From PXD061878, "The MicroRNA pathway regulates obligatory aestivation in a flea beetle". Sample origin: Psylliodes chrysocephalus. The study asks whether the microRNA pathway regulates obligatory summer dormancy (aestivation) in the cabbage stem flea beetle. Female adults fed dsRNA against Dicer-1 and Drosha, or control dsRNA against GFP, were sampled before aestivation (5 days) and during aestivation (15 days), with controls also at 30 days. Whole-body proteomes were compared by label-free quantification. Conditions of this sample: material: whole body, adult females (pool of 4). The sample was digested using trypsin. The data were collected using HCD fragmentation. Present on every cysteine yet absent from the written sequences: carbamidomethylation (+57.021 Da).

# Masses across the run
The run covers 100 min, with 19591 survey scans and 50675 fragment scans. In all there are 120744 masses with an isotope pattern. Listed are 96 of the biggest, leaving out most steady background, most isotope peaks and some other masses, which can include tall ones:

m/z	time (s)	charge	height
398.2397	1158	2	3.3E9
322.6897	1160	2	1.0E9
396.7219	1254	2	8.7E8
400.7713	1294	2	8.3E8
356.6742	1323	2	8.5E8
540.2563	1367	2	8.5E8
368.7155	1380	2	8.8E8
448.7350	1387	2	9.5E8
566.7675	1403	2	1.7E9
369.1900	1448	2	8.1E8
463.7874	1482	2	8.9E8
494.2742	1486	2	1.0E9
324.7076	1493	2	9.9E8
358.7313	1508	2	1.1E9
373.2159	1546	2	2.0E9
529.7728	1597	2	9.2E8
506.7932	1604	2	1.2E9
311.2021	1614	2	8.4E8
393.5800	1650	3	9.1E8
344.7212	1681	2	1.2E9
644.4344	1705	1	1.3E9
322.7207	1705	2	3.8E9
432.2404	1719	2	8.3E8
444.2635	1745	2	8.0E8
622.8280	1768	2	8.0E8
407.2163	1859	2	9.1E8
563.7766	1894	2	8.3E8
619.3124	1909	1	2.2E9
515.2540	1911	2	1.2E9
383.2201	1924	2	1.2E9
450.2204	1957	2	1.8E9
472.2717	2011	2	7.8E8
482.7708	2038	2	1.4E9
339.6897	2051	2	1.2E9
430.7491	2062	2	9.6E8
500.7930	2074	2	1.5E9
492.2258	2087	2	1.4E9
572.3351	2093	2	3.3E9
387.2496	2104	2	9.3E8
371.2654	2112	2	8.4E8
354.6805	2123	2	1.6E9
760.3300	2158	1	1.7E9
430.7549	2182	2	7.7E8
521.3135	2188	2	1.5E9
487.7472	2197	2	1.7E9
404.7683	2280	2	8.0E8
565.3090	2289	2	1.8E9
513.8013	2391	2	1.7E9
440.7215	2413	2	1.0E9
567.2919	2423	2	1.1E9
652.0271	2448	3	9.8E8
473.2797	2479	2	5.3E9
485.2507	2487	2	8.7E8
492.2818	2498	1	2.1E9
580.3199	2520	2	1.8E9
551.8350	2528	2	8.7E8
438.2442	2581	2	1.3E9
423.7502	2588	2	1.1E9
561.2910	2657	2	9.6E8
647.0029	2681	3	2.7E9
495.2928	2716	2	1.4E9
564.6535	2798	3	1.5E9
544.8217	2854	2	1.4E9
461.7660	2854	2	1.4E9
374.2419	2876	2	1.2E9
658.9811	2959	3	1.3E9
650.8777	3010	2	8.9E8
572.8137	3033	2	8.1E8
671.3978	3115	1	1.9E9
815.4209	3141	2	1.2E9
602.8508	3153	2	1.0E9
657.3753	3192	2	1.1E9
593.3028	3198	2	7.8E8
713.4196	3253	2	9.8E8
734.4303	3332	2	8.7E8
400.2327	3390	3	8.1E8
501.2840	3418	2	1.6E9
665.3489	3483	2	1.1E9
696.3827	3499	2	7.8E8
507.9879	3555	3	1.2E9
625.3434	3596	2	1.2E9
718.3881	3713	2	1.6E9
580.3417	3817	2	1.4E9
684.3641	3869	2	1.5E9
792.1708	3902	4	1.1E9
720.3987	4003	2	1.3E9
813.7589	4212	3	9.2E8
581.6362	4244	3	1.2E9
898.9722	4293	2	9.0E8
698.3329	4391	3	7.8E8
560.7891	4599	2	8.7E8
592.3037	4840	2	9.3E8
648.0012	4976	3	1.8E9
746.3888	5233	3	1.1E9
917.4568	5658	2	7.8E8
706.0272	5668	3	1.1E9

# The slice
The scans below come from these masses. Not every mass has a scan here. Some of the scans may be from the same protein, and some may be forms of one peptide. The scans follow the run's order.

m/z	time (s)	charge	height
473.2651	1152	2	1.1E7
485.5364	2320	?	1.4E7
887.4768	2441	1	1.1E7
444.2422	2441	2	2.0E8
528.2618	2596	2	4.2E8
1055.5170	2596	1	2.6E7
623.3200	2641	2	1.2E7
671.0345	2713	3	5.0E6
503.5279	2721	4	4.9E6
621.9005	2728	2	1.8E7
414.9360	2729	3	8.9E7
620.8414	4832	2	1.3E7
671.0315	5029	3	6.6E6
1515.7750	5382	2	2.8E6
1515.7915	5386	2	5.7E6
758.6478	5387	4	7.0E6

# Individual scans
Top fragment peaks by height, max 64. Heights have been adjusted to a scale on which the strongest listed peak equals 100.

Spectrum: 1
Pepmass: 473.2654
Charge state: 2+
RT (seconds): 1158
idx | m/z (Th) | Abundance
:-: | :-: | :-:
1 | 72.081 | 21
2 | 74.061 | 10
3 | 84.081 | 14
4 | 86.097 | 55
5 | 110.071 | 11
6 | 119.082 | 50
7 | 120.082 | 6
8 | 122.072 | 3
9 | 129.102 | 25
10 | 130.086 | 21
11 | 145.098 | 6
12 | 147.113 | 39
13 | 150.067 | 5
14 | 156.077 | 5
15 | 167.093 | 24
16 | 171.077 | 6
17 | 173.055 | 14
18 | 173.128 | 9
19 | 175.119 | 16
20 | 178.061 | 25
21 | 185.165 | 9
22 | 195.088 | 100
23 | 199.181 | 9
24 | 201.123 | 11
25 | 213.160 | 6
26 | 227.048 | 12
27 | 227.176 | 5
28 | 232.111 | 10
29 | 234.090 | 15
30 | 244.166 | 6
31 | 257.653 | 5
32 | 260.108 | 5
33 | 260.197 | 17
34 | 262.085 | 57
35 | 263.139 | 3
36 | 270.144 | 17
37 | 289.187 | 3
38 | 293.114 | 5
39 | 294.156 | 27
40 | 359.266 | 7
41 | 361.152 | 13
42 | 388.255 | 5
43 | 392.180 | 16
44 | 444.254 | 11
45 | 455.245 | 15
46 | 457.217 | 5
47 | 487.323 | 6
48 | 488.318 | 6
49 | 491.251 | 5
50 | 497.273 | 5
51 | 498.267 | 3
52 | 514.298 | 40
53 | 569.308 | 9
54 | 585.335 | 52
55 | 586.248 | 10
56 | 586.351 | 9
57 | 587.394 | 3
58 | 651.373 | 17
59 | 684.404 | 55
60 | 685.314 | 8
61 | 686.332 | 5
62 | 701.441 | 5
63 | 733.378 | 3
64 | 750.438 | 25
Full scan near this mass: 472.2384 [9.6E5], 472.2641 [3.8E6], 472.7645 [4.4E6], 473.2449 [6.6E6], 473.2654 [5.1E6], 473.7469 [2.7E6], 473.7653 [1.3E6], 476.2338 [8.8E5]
Leading candidate: GHVYEVLK with an M+1 precursor (confident, 99%)
From: Malic enzyme (PSYICH_LOCUS2304, A0A9P0CJJ4)
Fragment assignments: immonium V (72.081), immonium K-NH3 (84.081), immonium L/I (86.097), immonium H (110.071), y1-H2O (129.102), y1-NH3 (130.086), y1 (147.113), a2 (167.093), b2 (195.088), y2 (260.197), b3 (294.156), y3 (359.266), internal VYE (392.180), y7^2 (444.254), b4 (457.217), internal VYEV (491.251), y5 (651.373), y6 (750.438)

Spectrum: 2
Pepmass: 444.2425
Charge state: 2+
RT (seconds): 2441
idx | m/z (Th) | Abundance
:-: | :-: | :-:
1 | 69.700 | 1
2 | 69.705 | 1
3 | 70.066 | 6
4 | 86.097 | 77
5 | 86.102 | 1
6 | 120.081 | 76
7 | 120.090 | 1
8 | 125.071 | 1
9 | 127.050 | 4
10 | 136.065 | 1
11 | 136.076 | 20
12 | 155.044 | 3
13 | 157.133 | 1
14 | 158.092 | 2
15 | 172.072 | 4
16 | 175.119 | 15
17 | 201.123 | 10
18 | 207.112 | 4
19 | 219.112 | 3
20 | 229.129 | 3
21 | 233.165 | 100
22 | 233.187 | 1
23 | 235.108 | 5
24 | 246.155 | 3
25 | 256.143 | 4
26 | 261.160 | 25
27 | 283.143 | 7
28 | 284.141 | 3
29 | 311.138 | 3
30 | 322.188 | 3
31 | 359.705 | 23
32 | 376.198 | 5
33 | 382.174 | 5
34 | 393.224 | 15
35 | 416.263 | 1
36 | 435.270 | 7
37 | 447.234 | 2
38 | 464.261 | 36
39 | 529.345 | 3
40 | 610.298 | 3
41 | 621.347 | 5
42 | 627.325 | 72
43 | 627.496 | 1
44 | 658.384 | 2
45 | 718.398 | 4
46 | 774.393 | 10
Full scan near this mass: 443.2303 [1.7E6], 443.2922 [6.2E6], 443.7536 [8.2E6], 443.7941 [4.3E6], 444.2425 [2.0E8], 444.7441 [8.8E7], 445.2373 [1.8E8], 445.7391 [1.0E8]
Leading candidate: LFYAFAR (confident, 99%)
From: Malic enzyme (PSYICH_LOCUS2304, A0A9P0CJJ4)
Fragment assignments: immonium L/I (86.097), immonium F (120.081), immonium Y (136.076), y1-NH3 (158.092), y1 (175.119), internal YA-CO (207.112), internal AF (219.112), y2-NH3 (229.129), a2 (233.165), internal YA (235.108), y2 (246.155), b2 (261.160), internal FY-CO (283.143), internal FY (311.138), y3-NH3 (376.198), internal FYA (382.174), y3 (393.224), y4-NH3 (447.234), y4 (464.261), y5-NH3 (610.298), y5 (627.325), y6 (774.393)

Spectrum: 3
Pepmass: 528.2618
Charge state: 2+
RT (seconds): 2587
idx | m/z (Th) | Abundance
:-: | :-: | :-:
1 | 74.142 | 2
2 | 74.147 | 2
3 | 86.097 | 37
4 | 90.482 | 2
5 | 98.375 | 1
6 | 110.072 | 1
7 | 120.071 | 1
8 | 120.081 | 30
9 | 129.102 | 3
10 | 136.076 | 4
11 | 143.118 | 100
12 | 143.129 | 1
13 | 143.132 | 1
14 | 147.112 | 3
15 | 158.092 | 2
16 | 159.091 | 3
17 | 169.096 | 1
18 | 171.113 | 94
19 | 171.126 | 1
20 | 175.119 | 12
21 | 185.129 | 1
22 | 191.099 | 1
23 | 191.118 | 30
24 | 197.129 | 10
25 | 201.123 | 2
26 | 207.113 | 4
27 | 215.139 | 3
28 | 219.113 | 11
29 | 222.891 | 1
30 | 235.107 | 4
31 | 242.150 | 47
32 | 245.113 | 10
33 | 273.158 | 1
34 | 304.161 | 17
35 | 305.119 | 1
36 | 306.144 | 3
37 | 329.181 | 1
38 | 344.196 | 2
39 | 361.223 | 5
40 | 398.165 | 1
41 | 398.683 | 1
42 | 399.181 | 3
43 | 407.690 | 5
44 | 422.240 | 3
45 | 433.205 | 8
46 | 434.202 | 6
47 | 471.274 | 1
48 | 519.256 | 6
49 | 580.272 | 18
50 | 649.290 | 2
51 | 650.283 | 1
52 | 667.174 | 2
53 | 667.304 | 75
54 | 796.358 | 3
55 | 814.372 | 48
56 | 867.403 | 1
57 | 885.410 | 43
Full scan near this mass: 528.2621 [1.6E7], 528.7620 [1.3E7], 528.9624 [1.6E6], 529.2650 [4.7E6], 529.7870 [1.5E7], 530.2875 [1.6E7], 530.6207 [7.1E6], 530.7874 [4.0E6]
Leading candidate: GLAFSFEER (confident, 99%)
From: Malic enzyme (PSYICH_LOCUS2304, A0A9P0CJJ4)
Fragment assignments: immonium L/I (86.097), immonium F (120.081), a2 (143.118), y1-NH3 (158.092), b2 (171.113), y1 (175.119), internal LA (185.129), internal AF-CO (191.118), internal FS-CO (207.113), internal AF (219.113), internal FS (235.107), b3 (242.150), y2 (304.161), internal AFS (306.144), y6-H2O^2 (398.683), y6-NH3^2 (399.181), y6^2 (407.690), y3 (433.205), y7-H2O^2 (434.202), precursor-H2O^2 (519.256), y4 (580.272), y5-H2O (649.290), y5-NH3 (650.283), y5 (667.304), y6-H2O (796.358), y6 (814.372), y7-H2O (867.403), y7 (885.410)

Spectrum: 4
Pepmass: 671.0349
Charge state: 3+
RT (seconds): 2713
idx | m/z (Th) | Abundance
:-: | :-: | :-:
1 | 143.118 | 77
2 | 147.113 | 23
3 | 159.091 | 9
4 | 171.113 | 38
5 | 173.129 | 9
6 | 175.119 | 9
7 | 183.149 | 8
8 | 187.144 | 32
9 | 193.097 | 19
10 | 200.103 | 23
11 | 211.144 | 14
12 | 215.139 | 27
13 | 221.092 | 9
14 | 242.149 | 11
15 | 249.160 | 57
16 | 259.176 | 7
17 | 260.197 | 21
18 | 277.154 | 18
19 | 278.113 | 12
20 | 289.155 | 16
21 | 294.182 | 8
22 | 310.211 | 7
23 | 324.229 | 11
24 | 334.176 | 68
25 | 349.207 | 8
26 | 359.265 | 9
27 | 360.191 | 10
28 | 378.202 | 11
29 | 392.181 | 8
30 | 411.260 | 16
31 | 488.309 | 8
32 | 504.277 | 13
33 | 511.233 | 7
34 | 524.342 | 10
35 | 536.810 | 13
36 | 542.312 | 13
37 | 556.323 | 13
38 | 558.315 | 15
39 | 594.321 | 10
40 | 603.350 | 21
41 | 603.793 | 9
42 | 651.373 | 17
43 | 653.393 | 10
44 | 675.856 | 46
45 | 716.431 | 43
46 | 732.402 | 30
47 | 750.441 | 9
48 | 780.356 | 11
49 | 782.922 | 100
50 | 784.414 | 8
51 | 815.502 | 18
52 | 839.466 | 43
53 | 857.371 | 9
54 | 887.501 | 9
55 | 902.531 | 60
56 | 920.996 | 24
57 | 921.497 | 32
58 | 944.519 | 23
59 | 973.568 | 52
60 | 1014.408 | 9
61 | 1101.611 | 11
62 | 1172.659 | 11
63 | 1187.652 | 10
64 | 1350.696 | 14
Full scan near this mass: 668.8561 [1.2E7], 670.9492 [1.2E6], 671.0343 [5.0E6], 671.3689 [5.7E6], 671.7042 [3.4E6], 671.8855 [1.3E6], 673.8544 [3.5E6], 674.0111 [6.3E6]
Leading candidate: GLYITIYDKGHVYEVLK (confident, 99%)
From: Malic enzyme (PSYICH_LOCUS2304, A0A9P0CJJ4)
Fragment assignments: a2 (143.118), y1 (147.113), b2 (171.113), internal IT-CO (187.144), internal IT (215.139), internal LY-CO (249.160), y2 (260.197), internal LY (277.154), b3 (334.176), y3 (359.265), internal YIT-H2O (360.191), internal YIT (378.202), internal IYD (392.181), y4 (488.309), y9^2 (536.810), y10^2 (594.321), y5 (651.373), y11^2 (675.856), y12^2 (732.402), y6 (750.441), y13^2 (782.922), y14^2 (839.466), y7 (887.501), y15^2 (920.996), y15^2 iso1 (921.497), y8 (944.519), y10 (1187.652), y11 (1350.696)
Probable co-eluting peptide: GIAQASVIVEVTR (2+), giving y1 (175.119), b3 (242.149), y4 (504.277), y5 (603.350), y6 (716.431), y7 (815.502), y8 (902.531), y9 (973.568), y11 (1172.659)

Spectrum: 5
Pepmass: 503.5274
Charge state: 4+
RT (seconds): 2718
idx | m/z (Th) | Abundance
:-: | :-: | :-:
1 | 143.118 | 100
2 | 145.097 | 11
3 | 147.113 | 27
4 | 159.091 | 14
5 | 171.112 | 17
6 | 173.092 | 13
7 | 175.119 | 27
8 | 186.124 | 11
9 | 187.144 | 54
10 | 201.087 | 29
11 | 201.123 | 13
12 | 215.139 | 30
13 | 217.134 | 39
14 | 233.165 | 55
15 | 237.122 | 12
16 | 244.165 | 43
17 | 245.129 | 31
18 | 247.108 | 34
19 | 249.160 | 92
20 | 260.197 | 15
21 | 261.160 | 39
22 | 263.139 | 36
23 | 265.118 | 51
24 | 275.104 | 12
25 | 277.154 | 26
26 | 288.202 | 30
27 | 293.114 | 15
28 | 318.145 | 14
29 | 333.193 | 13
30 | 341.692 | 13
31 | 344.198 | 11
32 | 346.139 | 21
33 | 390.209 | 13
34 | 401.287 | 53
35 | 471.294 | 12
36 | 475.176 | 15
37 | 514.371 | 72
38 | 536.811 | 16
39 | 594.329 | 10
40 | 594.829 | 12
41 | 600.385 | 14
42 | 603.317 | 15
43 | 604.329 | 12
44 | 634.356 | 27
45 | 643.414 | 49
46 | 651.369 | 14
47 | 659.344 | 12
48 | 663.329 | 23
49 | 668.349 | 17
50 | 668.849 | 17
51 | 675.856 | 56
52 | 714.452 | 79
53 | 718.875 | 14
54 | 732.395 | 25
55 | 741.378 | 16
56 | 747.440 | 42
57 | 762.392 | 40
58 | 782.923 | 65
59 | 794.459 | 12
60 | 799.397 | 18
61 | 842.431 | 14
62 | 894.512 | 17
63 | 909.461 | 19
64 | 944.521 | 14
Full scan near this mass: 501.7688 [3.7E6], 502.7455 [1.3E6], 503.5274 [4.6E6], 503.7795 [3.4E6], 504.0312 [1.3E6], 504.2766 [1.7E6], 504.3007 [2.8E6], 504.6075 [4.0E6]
The same neutral mass as scan 4, in a different charge state and at about the same time. The peaks in common include scan 4's y2, y5, y8, y9^2, y10^2, y11^2, y12^2 and y13^2.
Leading candidate: GLYITIYDKGHVYEVLK (confident, 99%)
From: Malic enzyme (PSYICH_LOCUS2304, A0A9P0CJJ4)
Fragment assignments: a2 (143.118), y1 (147.113), b2 (171.112), y2 (260.197), y9^2 (536.811), y10^2 (594.329), y10^2 iso1 (594.829), y5 (651.369), y11^2 (675.856), y12^2 (732.395), b13^2 (762.392), y13^2 (782.923), y8 (944.521)

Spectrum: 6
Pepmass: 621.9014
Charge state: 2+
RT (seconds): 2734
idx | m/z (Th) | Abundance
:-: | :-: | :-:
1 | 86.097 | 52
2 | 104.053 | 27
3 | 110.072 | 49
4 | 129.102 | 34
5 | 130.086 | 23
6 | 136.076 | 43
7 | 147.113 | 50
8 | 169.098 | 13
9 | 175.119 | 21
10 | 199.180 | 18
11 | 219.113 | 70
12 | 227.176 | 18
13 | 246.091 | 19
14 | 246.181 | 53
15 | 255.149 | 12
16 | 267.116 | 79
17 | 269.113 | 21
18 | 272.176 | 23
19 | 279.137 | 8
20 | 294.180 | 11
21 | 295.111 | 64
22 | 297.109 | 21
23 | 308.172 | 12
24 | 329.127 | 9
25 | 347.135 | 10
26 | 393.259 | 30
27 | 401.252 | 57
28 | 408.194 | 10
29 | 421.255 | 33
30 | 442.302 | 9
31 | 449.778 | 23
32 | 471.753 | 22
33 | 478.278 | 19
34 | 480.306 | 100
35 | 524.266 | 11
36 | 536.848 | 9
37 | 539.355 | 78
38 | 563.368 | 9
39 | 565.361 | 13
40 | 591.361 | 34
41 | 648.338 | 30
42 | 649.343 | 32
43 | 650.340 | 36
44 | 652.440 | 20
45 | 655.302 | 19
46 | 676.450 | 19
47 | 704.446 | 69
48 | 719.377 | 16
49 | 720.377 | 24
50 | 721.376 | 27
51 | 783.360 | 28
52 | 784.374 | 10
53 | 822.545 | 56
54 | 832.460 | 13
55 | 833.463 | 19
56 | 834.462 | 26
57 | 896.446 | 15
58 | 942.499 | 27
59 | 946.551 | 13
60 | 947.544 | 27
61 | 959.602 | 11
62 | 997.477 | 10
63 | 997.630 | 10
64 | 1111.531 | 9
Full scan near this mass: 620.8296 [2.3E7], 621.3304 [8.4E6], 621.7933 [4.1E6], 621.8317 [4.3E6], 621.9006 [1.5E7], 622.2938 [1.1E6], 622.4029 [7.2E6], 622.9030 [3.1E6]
Leading candidate: LGIHGLLPPVVK (confident, 99%)
From: Malic enzyme (PSYICH_LOCUS2304, A0A9P0CJJ4)
Fragment assignments: immonium L/I (86.097), immonium H (110.072), y1-H2O (129.102), y1-NH3 (130.086), y1 (147.113), internal LL-CO (199.180), internal LL (227.176), y2 (246.181), internal PPV (294.180), internal GIH (308.172), a4 (393.259), b8^2 (401.252), b4 (421.255), y4 (442.302), b9^2 (449.778), b5 (478.278), y9^2 (480.306), y10^2 (536.848), y5 (539.355), a6 (563.368), y11^2 (565.361), b6 (591.361), y6 (652.440), a7 (676.450), b7 (704.446), y8 (822.545), y9 (959.602)
Probable co-eluting peptide: MNTLQMWYR (2+), giving y1 (175.119), b2 (246.091), y4 (655.302), y5 (783.360), y6 (896.446), y8 (1111.531)

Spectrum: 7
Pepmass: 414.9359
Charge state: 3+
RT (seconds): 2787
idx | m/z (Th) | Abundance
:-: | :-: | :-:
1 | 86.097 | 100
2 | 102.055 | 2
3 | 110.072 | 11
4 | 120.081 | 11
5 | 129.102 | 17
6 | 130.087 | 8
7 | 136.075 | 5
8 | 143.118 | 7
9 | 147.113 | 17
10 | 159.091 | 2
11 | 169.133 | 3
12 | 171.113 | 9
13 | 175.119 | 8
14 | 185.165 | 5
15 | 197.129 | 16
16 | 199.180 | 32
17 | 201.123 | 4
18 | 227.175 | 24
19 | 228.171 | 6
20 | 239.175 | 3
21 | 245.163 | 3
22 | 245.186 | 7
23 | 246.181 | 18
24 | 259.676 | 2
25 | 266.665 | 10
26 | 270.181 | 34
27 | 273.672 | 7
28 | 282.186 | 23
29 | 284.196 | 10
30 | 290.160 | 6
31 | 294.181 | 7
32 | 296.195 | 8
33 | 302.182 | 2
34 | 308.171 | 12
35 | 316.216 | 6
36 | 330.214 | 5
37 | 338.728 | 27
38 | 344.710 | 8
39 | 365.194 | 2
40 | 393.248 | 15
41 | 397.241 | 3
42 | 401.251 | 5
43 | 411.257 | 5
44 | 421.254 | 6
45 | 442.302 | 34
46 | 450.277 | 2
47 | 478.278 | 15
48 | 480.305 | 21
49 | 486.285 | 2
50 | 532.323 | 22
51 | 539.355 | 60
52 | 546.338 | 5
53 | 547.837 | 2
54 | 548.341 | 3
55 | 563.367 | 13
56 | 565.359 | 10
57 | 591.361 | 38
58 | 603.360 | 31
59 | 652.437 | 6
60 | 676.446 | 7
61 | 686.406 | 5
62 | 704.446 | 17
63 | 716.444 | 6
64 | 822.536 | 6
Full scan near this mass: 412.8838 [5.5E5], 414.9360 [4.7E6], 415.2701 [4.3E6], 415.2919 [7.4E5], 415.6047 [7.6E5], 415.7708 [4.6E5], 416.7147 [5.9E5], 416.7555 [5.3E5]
Same neutral mass as scan 6, in a different charge state. Shared peaks include scan 6's y1, y2, y4, y5, y6, y8, y9^2 and y11^2.
Leading candidate: LGIHGLLPPVVK (confident, 99%)
From: Malic enzyme (PSYICH_LOCUS2304, A0A9P0CJJ4)
Fragment assignments: immonium L/I (86.097), immonium H (110.072), y1-H2O (129.102), y1-NH3 (130.087), a2 (143.118), y1 (147.113), internal PV-CO (169.133), b2 (171.113), internal PV (197.129), internal LL-CO (199.180), internal LL (227.175), y2-H2O (228.171), y2 (246.181), y5^2 (270.181), b3 (284.196), internal PPV (294.181), internal PVV (296.195), internal GIH (308.171), internal GIHG (365.194), internal PPVV (393.248), b8^2 (401.251), b4 (421.254), y4 (442.302), b5 (478.278), y9^2 (480.305), y5 (539.355), a6 (563.367), y11^2 (565.359), b6 (591.361), y6 (652.437), a7 (676.446), b7 (704.446), y8 (822.536)

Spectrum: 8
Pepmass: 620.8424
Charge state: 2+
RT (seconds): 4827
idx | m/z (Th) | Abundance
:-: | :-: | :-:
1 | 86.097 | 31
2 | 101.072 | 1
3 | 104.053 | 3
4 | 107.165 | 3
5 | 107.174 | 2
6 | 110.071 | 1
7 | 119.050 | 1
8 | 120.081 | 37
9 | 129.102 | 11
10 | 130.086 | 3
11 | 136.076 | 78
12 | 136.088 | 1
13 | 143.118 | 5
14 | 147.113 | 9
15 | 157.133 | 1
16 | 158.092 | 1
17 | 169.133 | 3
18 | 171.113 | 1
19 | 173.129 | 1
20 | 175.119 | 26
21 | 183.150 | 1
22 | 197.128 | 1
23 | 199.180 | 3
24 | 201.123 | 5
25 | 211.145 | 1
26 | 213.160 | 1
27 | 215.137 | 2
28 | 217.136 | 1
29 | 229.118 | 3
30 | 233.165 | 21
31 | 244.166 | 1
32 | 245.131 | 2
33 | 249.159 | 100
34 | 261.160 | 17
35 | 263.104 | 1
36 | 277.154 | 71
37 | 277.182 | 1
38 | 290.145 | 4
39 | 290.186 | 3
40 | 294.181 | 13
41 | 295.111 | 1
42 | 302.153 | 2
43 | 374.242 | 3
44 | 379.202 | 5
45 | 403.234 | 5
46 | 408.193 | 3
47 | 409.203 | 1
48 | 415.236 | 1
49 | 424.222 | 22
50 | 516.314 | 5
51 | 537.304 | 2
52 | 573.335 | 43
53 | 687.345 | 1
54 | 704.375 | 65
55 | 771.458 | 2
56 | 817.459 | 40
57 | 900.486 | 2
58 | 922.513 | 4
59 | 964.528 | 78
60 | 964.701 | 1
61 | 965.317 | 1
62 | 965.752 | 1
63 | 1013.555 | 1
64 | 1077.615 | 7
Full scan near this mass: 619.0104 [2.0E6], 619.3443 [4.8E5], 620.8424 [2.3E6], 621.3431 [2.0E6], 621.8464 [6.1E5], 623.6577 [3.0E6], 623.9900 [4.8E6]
Leading candidate: YLFLMGLLDR (confident, 99%)
From: Malic enzyme (PSYICH_LOCUS2304, A0A9P0CJJ4)
Fragment assignments: immonium L/I (86.097), immonium M (104.053), immonium F (120.081), immonium Y (136.076), internal GL-CO (143.118), y1-NH3 (158.092), internal GL (171.113), y1 (175.119), internal LD-CO (201.123), internal LM-CO (217.136), internal LD (229.118), internal LF-CO (233.165), internal LM (245.131), a2 (249.159), internal LF (261.160), b2 (277.154), y2 (290.145), internal LMG (302.153), internal LFL (374.242), y3 (403.234), internal LMGL (415.236), b3 (424.222), y4 (516.314), b4 (537.304), y5 (573.335), y6-NH3 (687.345), y6 (704.375), y7 (817.459), y8 (964.528), y9 (1077.615)

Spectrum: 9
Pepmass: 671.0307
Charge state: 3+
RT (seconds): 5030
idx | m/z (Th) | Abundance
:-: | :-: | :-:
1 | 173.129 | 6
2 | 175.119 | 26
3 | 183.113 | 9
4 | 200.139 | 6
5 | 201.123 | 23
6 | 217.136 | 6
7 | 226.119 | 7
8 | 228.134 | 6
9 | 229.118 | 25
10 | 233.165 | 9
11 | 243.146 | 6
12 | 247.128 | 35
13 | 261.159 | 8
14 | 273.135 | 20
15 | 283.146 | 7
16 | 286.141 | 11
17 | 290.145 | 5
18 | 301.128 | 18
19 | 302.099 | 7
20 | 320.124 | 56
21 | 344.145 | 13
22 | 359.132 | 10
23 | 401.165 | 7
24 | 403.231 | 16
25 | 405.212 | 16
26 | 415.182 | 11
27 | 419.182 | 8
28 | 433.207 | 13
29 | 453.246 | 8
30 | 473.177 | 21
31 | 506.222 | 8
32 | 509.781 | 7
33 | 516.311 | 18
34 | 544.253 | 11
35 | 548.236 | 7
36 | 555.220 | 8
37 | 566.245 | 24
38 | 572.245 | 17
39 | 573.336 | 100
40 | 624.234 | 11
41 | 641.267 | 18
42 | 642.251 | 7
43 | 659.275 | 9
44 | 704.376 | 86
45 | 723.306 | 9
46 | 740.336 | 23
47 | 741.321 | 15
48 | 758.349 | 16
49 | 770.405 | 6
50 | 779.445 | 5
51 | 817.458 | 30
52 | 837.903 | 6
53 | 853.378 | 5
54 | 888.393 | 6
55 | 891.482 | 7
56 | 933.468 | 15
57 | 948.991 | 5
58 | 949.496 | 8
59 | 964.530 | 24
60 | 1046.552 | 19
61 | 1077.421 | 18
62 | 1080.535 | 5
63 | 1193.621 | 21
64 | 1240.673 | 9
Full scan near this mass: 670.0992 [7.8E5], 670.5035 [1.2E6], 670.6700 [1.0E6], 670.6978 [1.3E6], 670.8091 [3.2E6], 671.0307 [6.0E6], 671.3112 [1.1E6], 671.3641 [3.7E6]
Leading candidate: LDDALNKYLFLMGLLDR with an M+1 precursor (confident, 99%)
From: Malic enzyme (PSYICH_LOCUS2304, A0A9P0CJJ4)
Fragment assignments: y1 (175.119), internal LN-CO (200.139), a2 (201.123), internal LN (228.134), b2 (229.118), internal LF-CO (233.165), internal NK (243.146), internal LF (261.159), y2 (290.145), internal DDA (302.099), b3 (344.145), y3 (403.231), b4 (415.182), y4 (516.311), y5 (573.336), y6 (704.376), b7 (770.405), y7 (817.458), y15^2 (891.482), b8 (933.468), y16^2 (948.991), y16^2 iso1 (949.496), y8 (964.530), b9 (1046.552), b10 (1193.621), y10 (1240.673)

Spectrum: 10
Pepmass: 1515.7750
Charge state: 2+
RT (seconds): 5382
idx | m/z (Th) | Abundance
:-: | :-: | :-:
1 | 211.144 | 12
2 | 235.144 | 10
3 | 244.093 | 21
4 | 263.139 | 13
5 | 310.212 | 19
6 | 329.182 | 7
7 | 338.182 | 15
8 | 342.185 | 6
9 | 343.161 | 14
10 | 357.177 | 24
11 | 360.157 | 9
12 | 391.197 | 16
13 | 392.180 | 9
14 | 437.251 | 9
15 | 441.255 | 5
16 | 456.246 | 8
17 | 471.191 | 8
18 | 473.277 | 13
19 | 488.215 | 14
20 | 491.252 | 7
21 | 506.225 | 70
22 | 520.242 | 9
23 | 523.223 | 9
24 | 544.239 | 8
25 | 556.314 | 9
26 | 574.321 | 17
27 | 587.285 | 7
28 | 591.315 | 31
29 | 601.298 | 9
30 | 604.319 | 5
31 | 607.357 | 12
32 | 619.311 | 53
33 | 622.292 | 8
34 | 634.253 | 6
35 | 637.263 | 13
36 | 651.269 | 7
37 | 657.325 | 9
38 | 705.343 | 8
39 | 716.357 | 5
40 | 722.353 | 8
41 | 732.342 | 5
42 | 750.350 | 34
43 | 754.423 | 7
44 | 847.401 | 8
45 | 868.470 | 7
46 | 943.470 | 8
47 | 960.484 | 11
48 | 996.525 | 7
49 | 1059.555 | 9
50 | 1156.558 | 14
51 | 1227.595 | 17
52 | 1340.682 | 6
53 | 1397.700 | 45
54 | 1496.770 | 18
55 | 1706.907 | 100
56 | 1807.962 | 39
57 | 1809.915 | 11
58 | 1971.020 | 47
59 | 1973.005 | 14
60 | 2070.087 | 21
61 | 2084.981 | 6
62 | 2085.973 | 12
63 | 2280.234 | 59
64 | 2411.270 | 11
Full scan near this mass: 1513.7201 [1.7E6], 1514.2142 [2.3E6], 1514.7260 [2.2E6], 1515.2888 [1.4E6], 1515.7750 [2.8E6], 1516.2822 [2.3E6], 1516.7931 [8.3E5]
Leading candidate: YVQDIMPIVYTPIVGLACQNFGLVYR with an M+1 precursor (fairly confident, 90%)
From: Malic enzyme (PSYICH_LOCUS2304, A0A9P0CJJ4)
Fragment assignments: internal PI (211.144), a2 (235.144), internal QD (244.093), b2 (263.139), internal PIV (310.212), y2 (338.182), internal IMP (342.185), internal VQD (343.161), internal QDI (357.177), internal DIM (360.157), b3 (391.197), y3 (437.251), internal MPIV (441.255), internal VQDI (456.246), internal PIVY (473.277), b4-H2O (488.215), b4 (506.225), internal PIVYT (574.321), a5 (591.315), b5-H2O (601.298), y5 (607.357), b5 (619.311), a6 (722.353), b6-H2O (732.342), b6 (750.350), y6 (754.423), b7 (847.401), y7 (868.470), b8 (960.484), y8 (996.525), b9 (1059.555), y9 (1156.558), y10 (1227.595), y11 (1340.682), y12 (1397.700), y13 (1496.770), y15 (1706.907), y16 (1807.962), y17 (1971.020), y18 (2070.087), y20 (2280.234), y21 (2411.270)

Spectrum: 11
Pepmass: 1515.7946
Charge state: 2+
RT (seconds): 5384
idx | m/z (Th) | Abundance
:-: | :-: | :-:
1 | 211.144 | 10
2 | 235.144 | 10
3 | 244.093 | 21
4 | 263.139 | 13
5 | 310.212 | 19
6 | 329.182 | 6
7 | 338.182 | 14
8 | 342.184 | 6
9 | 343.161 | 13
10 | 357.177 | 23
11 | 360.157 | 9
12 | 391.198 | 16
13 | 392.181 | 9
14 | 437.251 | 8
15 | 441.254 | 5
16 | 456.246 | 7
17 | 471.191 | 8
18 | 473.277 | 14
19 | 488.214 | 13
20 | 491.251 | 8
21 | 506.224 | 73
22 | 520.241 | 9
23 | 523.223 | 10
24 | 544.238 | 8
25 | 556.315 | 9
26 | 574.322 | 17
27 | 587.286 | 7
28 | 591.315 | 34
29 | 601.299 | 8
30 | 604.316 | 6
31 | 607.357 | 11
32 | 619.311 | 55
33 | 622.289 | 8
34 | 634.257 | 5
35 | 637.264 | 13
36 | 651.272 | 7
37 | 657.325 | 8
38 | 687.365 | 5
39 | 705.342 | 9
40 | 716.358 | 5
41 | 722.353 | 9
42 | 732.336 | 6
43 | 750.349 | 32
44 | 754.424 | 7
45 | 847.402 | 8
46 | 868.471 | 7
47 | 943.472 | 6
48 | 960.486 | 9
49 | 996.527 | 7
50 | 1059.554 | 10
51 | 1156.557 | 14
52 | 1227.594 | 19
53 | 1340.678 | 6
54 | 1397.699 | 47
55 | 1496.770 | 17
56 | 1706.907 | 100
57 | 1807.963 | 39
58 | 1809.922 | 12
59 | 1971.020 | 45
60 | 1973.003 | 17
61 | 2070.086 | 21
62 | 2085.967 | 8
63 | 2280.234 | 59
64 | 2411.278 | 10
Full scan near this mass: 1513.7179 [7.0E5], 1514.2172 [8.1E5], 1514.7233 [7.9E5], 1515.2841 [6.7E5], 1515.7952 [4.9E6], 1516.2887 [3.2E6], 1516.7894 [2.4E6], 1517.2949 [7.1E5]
Leading candidate: YVQDIMPIVYTPIVGLACQNFGLVYR with an M+1 precursor (confident, 99%)
From: Malic enzyme (PSYICH_LOCUS2304, A0A9P0CJJ4)
Fragment assignments: internal PI (211.144), a2 (235.144), internal QD (244.093), b2 (263.139), internal PIV (310.212), y2 (338.182), internal IMP (342.184), internal VQD (343.161), internal QDI (357.177), internal DIM (360.157), b3 (391.198), y3 (437.251), internal MPIV (441.254), internal VQDI (456.246), internal PIVY (473.277), b4-H2O (488.214), b4 (506.224), internal PIVYT (574.322), a5 (591.315), b5-H2O (601.299), y5 (607.357), b5 (619.311), a6 (722.353), b6-H2O (732.336), b6 (750.349), y6 (754.424), b7 (847.402), y7 (868.471), b8 (960.486), y8 (996.527), b9 (1059.554), y9 (1156.557), y10 (1227.594), y11 (1340.678), y12 (1397.699), y13 (1496.770), y15 (1706.907), y16 (1807.963), y17 (1971.020), y18 (2070.086), y20 (2280.234), y21 (2411.278)

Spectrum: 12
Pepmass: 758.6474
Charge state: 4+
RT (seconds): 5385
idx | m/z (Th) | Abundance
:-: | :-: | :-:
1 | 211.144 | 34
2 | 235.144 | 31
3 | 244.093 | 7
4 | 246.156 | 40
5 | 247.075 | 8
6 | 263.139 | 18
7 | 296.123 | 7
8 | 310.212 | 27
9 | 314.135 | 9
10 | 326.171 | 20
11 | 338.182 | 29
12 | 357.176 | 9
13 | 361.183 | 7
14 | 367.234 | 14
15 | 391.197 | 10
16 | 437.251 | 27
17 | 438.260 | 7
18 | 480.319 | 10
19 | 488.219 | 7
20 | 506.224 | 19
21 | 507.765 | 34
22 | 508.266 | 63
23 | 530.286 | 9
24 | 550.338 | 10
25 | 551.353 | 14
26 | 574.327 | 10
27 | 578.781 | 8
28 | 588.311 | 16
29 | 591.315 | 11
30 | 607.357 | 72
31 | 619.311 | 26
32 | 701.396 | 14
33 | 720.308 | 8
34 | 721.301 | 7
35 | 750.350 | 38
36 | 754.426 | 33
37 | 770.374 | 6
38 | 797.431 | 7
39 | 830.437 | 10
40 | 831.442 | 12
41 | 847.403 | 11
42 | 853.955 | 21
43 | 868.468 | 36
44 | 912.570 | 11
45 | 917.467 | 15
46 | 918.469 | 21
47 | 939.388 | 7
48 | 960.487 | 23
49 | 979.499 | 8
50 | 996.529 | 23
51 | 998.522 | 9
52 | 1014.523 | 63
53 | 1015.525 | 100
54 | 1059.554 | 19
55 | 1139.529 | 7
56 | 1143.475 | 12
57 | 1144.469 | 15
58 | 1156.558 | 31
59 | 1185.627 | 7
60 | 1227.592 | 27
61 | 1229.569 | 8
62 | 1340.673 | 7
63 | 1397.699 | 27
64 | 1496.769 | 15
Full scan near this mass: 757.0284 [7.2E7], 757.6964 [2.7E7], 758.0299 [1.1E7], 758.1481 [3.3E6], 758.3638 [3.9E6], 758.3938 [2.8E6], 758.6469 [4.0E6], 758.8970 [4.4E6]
Leading candidate: YVQDIMPIVYTPIVGLACQNFGLVYR with an M+2 precursor (confident, 99%)
From: Malic enzyme (PSYICH_LOCUS2304, A0A9P0CJJ4)
Fragment assignments: internal PI (211.144), a2 (235.144), internal QD (244.093), b2 (263.139), internal PIV (310.212), y2 (338.182), internal QDI (357.176), internal PIVG (367.234), b3 (391.197), y3 (437.251), internal PIVGL (480.319), b4-H2O (488.219), b4 (506.224), y4 (550.338), internal PIVGLA (551.353), internal PIVYT (574.327), y9^2 (578.781), a5 (591.315), y5 (607.357), b5 (619.311), b6 (750.350), y6 (754.426), b7 (847.403), y15^2 (853.955), y7 (868.468), b8 (960.487), y8-NH3 (979.499), y8 (996.529), b9 (1059.554), y9-NH3 (1139.529), y9 (1156.558), y10 (1227.592), y11 (1340.673), y12 (1397.699), y13 (1496.769)

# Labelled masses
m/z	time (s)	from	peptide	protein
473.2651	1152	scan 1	GHVYEVLK with an M+1 precursor	Malic enzyme (A0A9P0CJJ4)
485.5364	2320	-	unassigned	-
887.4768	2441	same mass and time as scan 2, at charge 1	LFYAFAR	Malic enzyme (A0A9P0CJJ4)
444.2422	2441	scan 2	LFYAFAR	Malic enzyme (A0A9P0CJJ4)
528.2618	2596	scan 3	GLAFSFEER	Malic enzyme (A0A9P0CJJ4)
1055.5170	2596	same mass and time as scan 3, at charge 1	GLAFSFEER	Malic enzyme (A0A9P0CJJ4)
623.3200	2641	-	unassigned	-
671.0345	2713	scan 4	GLYITIYDKGHVYEVLK	Malic enzyme (A0A9P0CJJ4)
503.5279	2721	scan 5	GLYITIYDKGHVYEVLK	Malic enzyme (A0A9P0CJJ4)
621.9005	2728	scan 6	LGIHGLLPPVVK	Malic enzyme (A0A9P0CJJ4)
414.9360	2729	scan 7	LGIHGLLPPVVK	Malic enzyme (A0A9P0CJJ4)
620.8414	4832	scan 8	YLFLMGLLDR	Malic enzyme (A0A9P0CJJ4)
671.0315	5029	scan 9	LDDALNKYLFLMGLLDR with an M+1 precursor	Malic enzyme (A0A9P0CJJ4)
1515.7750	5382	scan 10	YVQDIMPIVYTPIVGLACQNFGLVYR with an M+1 precursor	Malic enzyme (A0A9P0CJJ4)
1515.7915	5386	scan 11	YVQDIMPIVYTPIVGLACQNFGLVYR with an M+1 precursor	Malic enzyme (A0A9P0CJJ4)
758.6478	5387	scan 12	YVQDIMPIVYTPIVGLACQNFGLVYR with an M+2 precursor	Malic enzyme (A0A9P0CJJ4)

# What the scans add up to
- Scans 1, 2, 3, 4, 5, 6, 7, 8, 9, 10, 11 and 12: 8 peptides of Malic enzyme (PSYICH_LOCUS2304, A0A9P0CJJ4). These scans cover residues 97-105, 108-119, 135-151, 155-161, 163-188 and 192-208 of its 633 residues.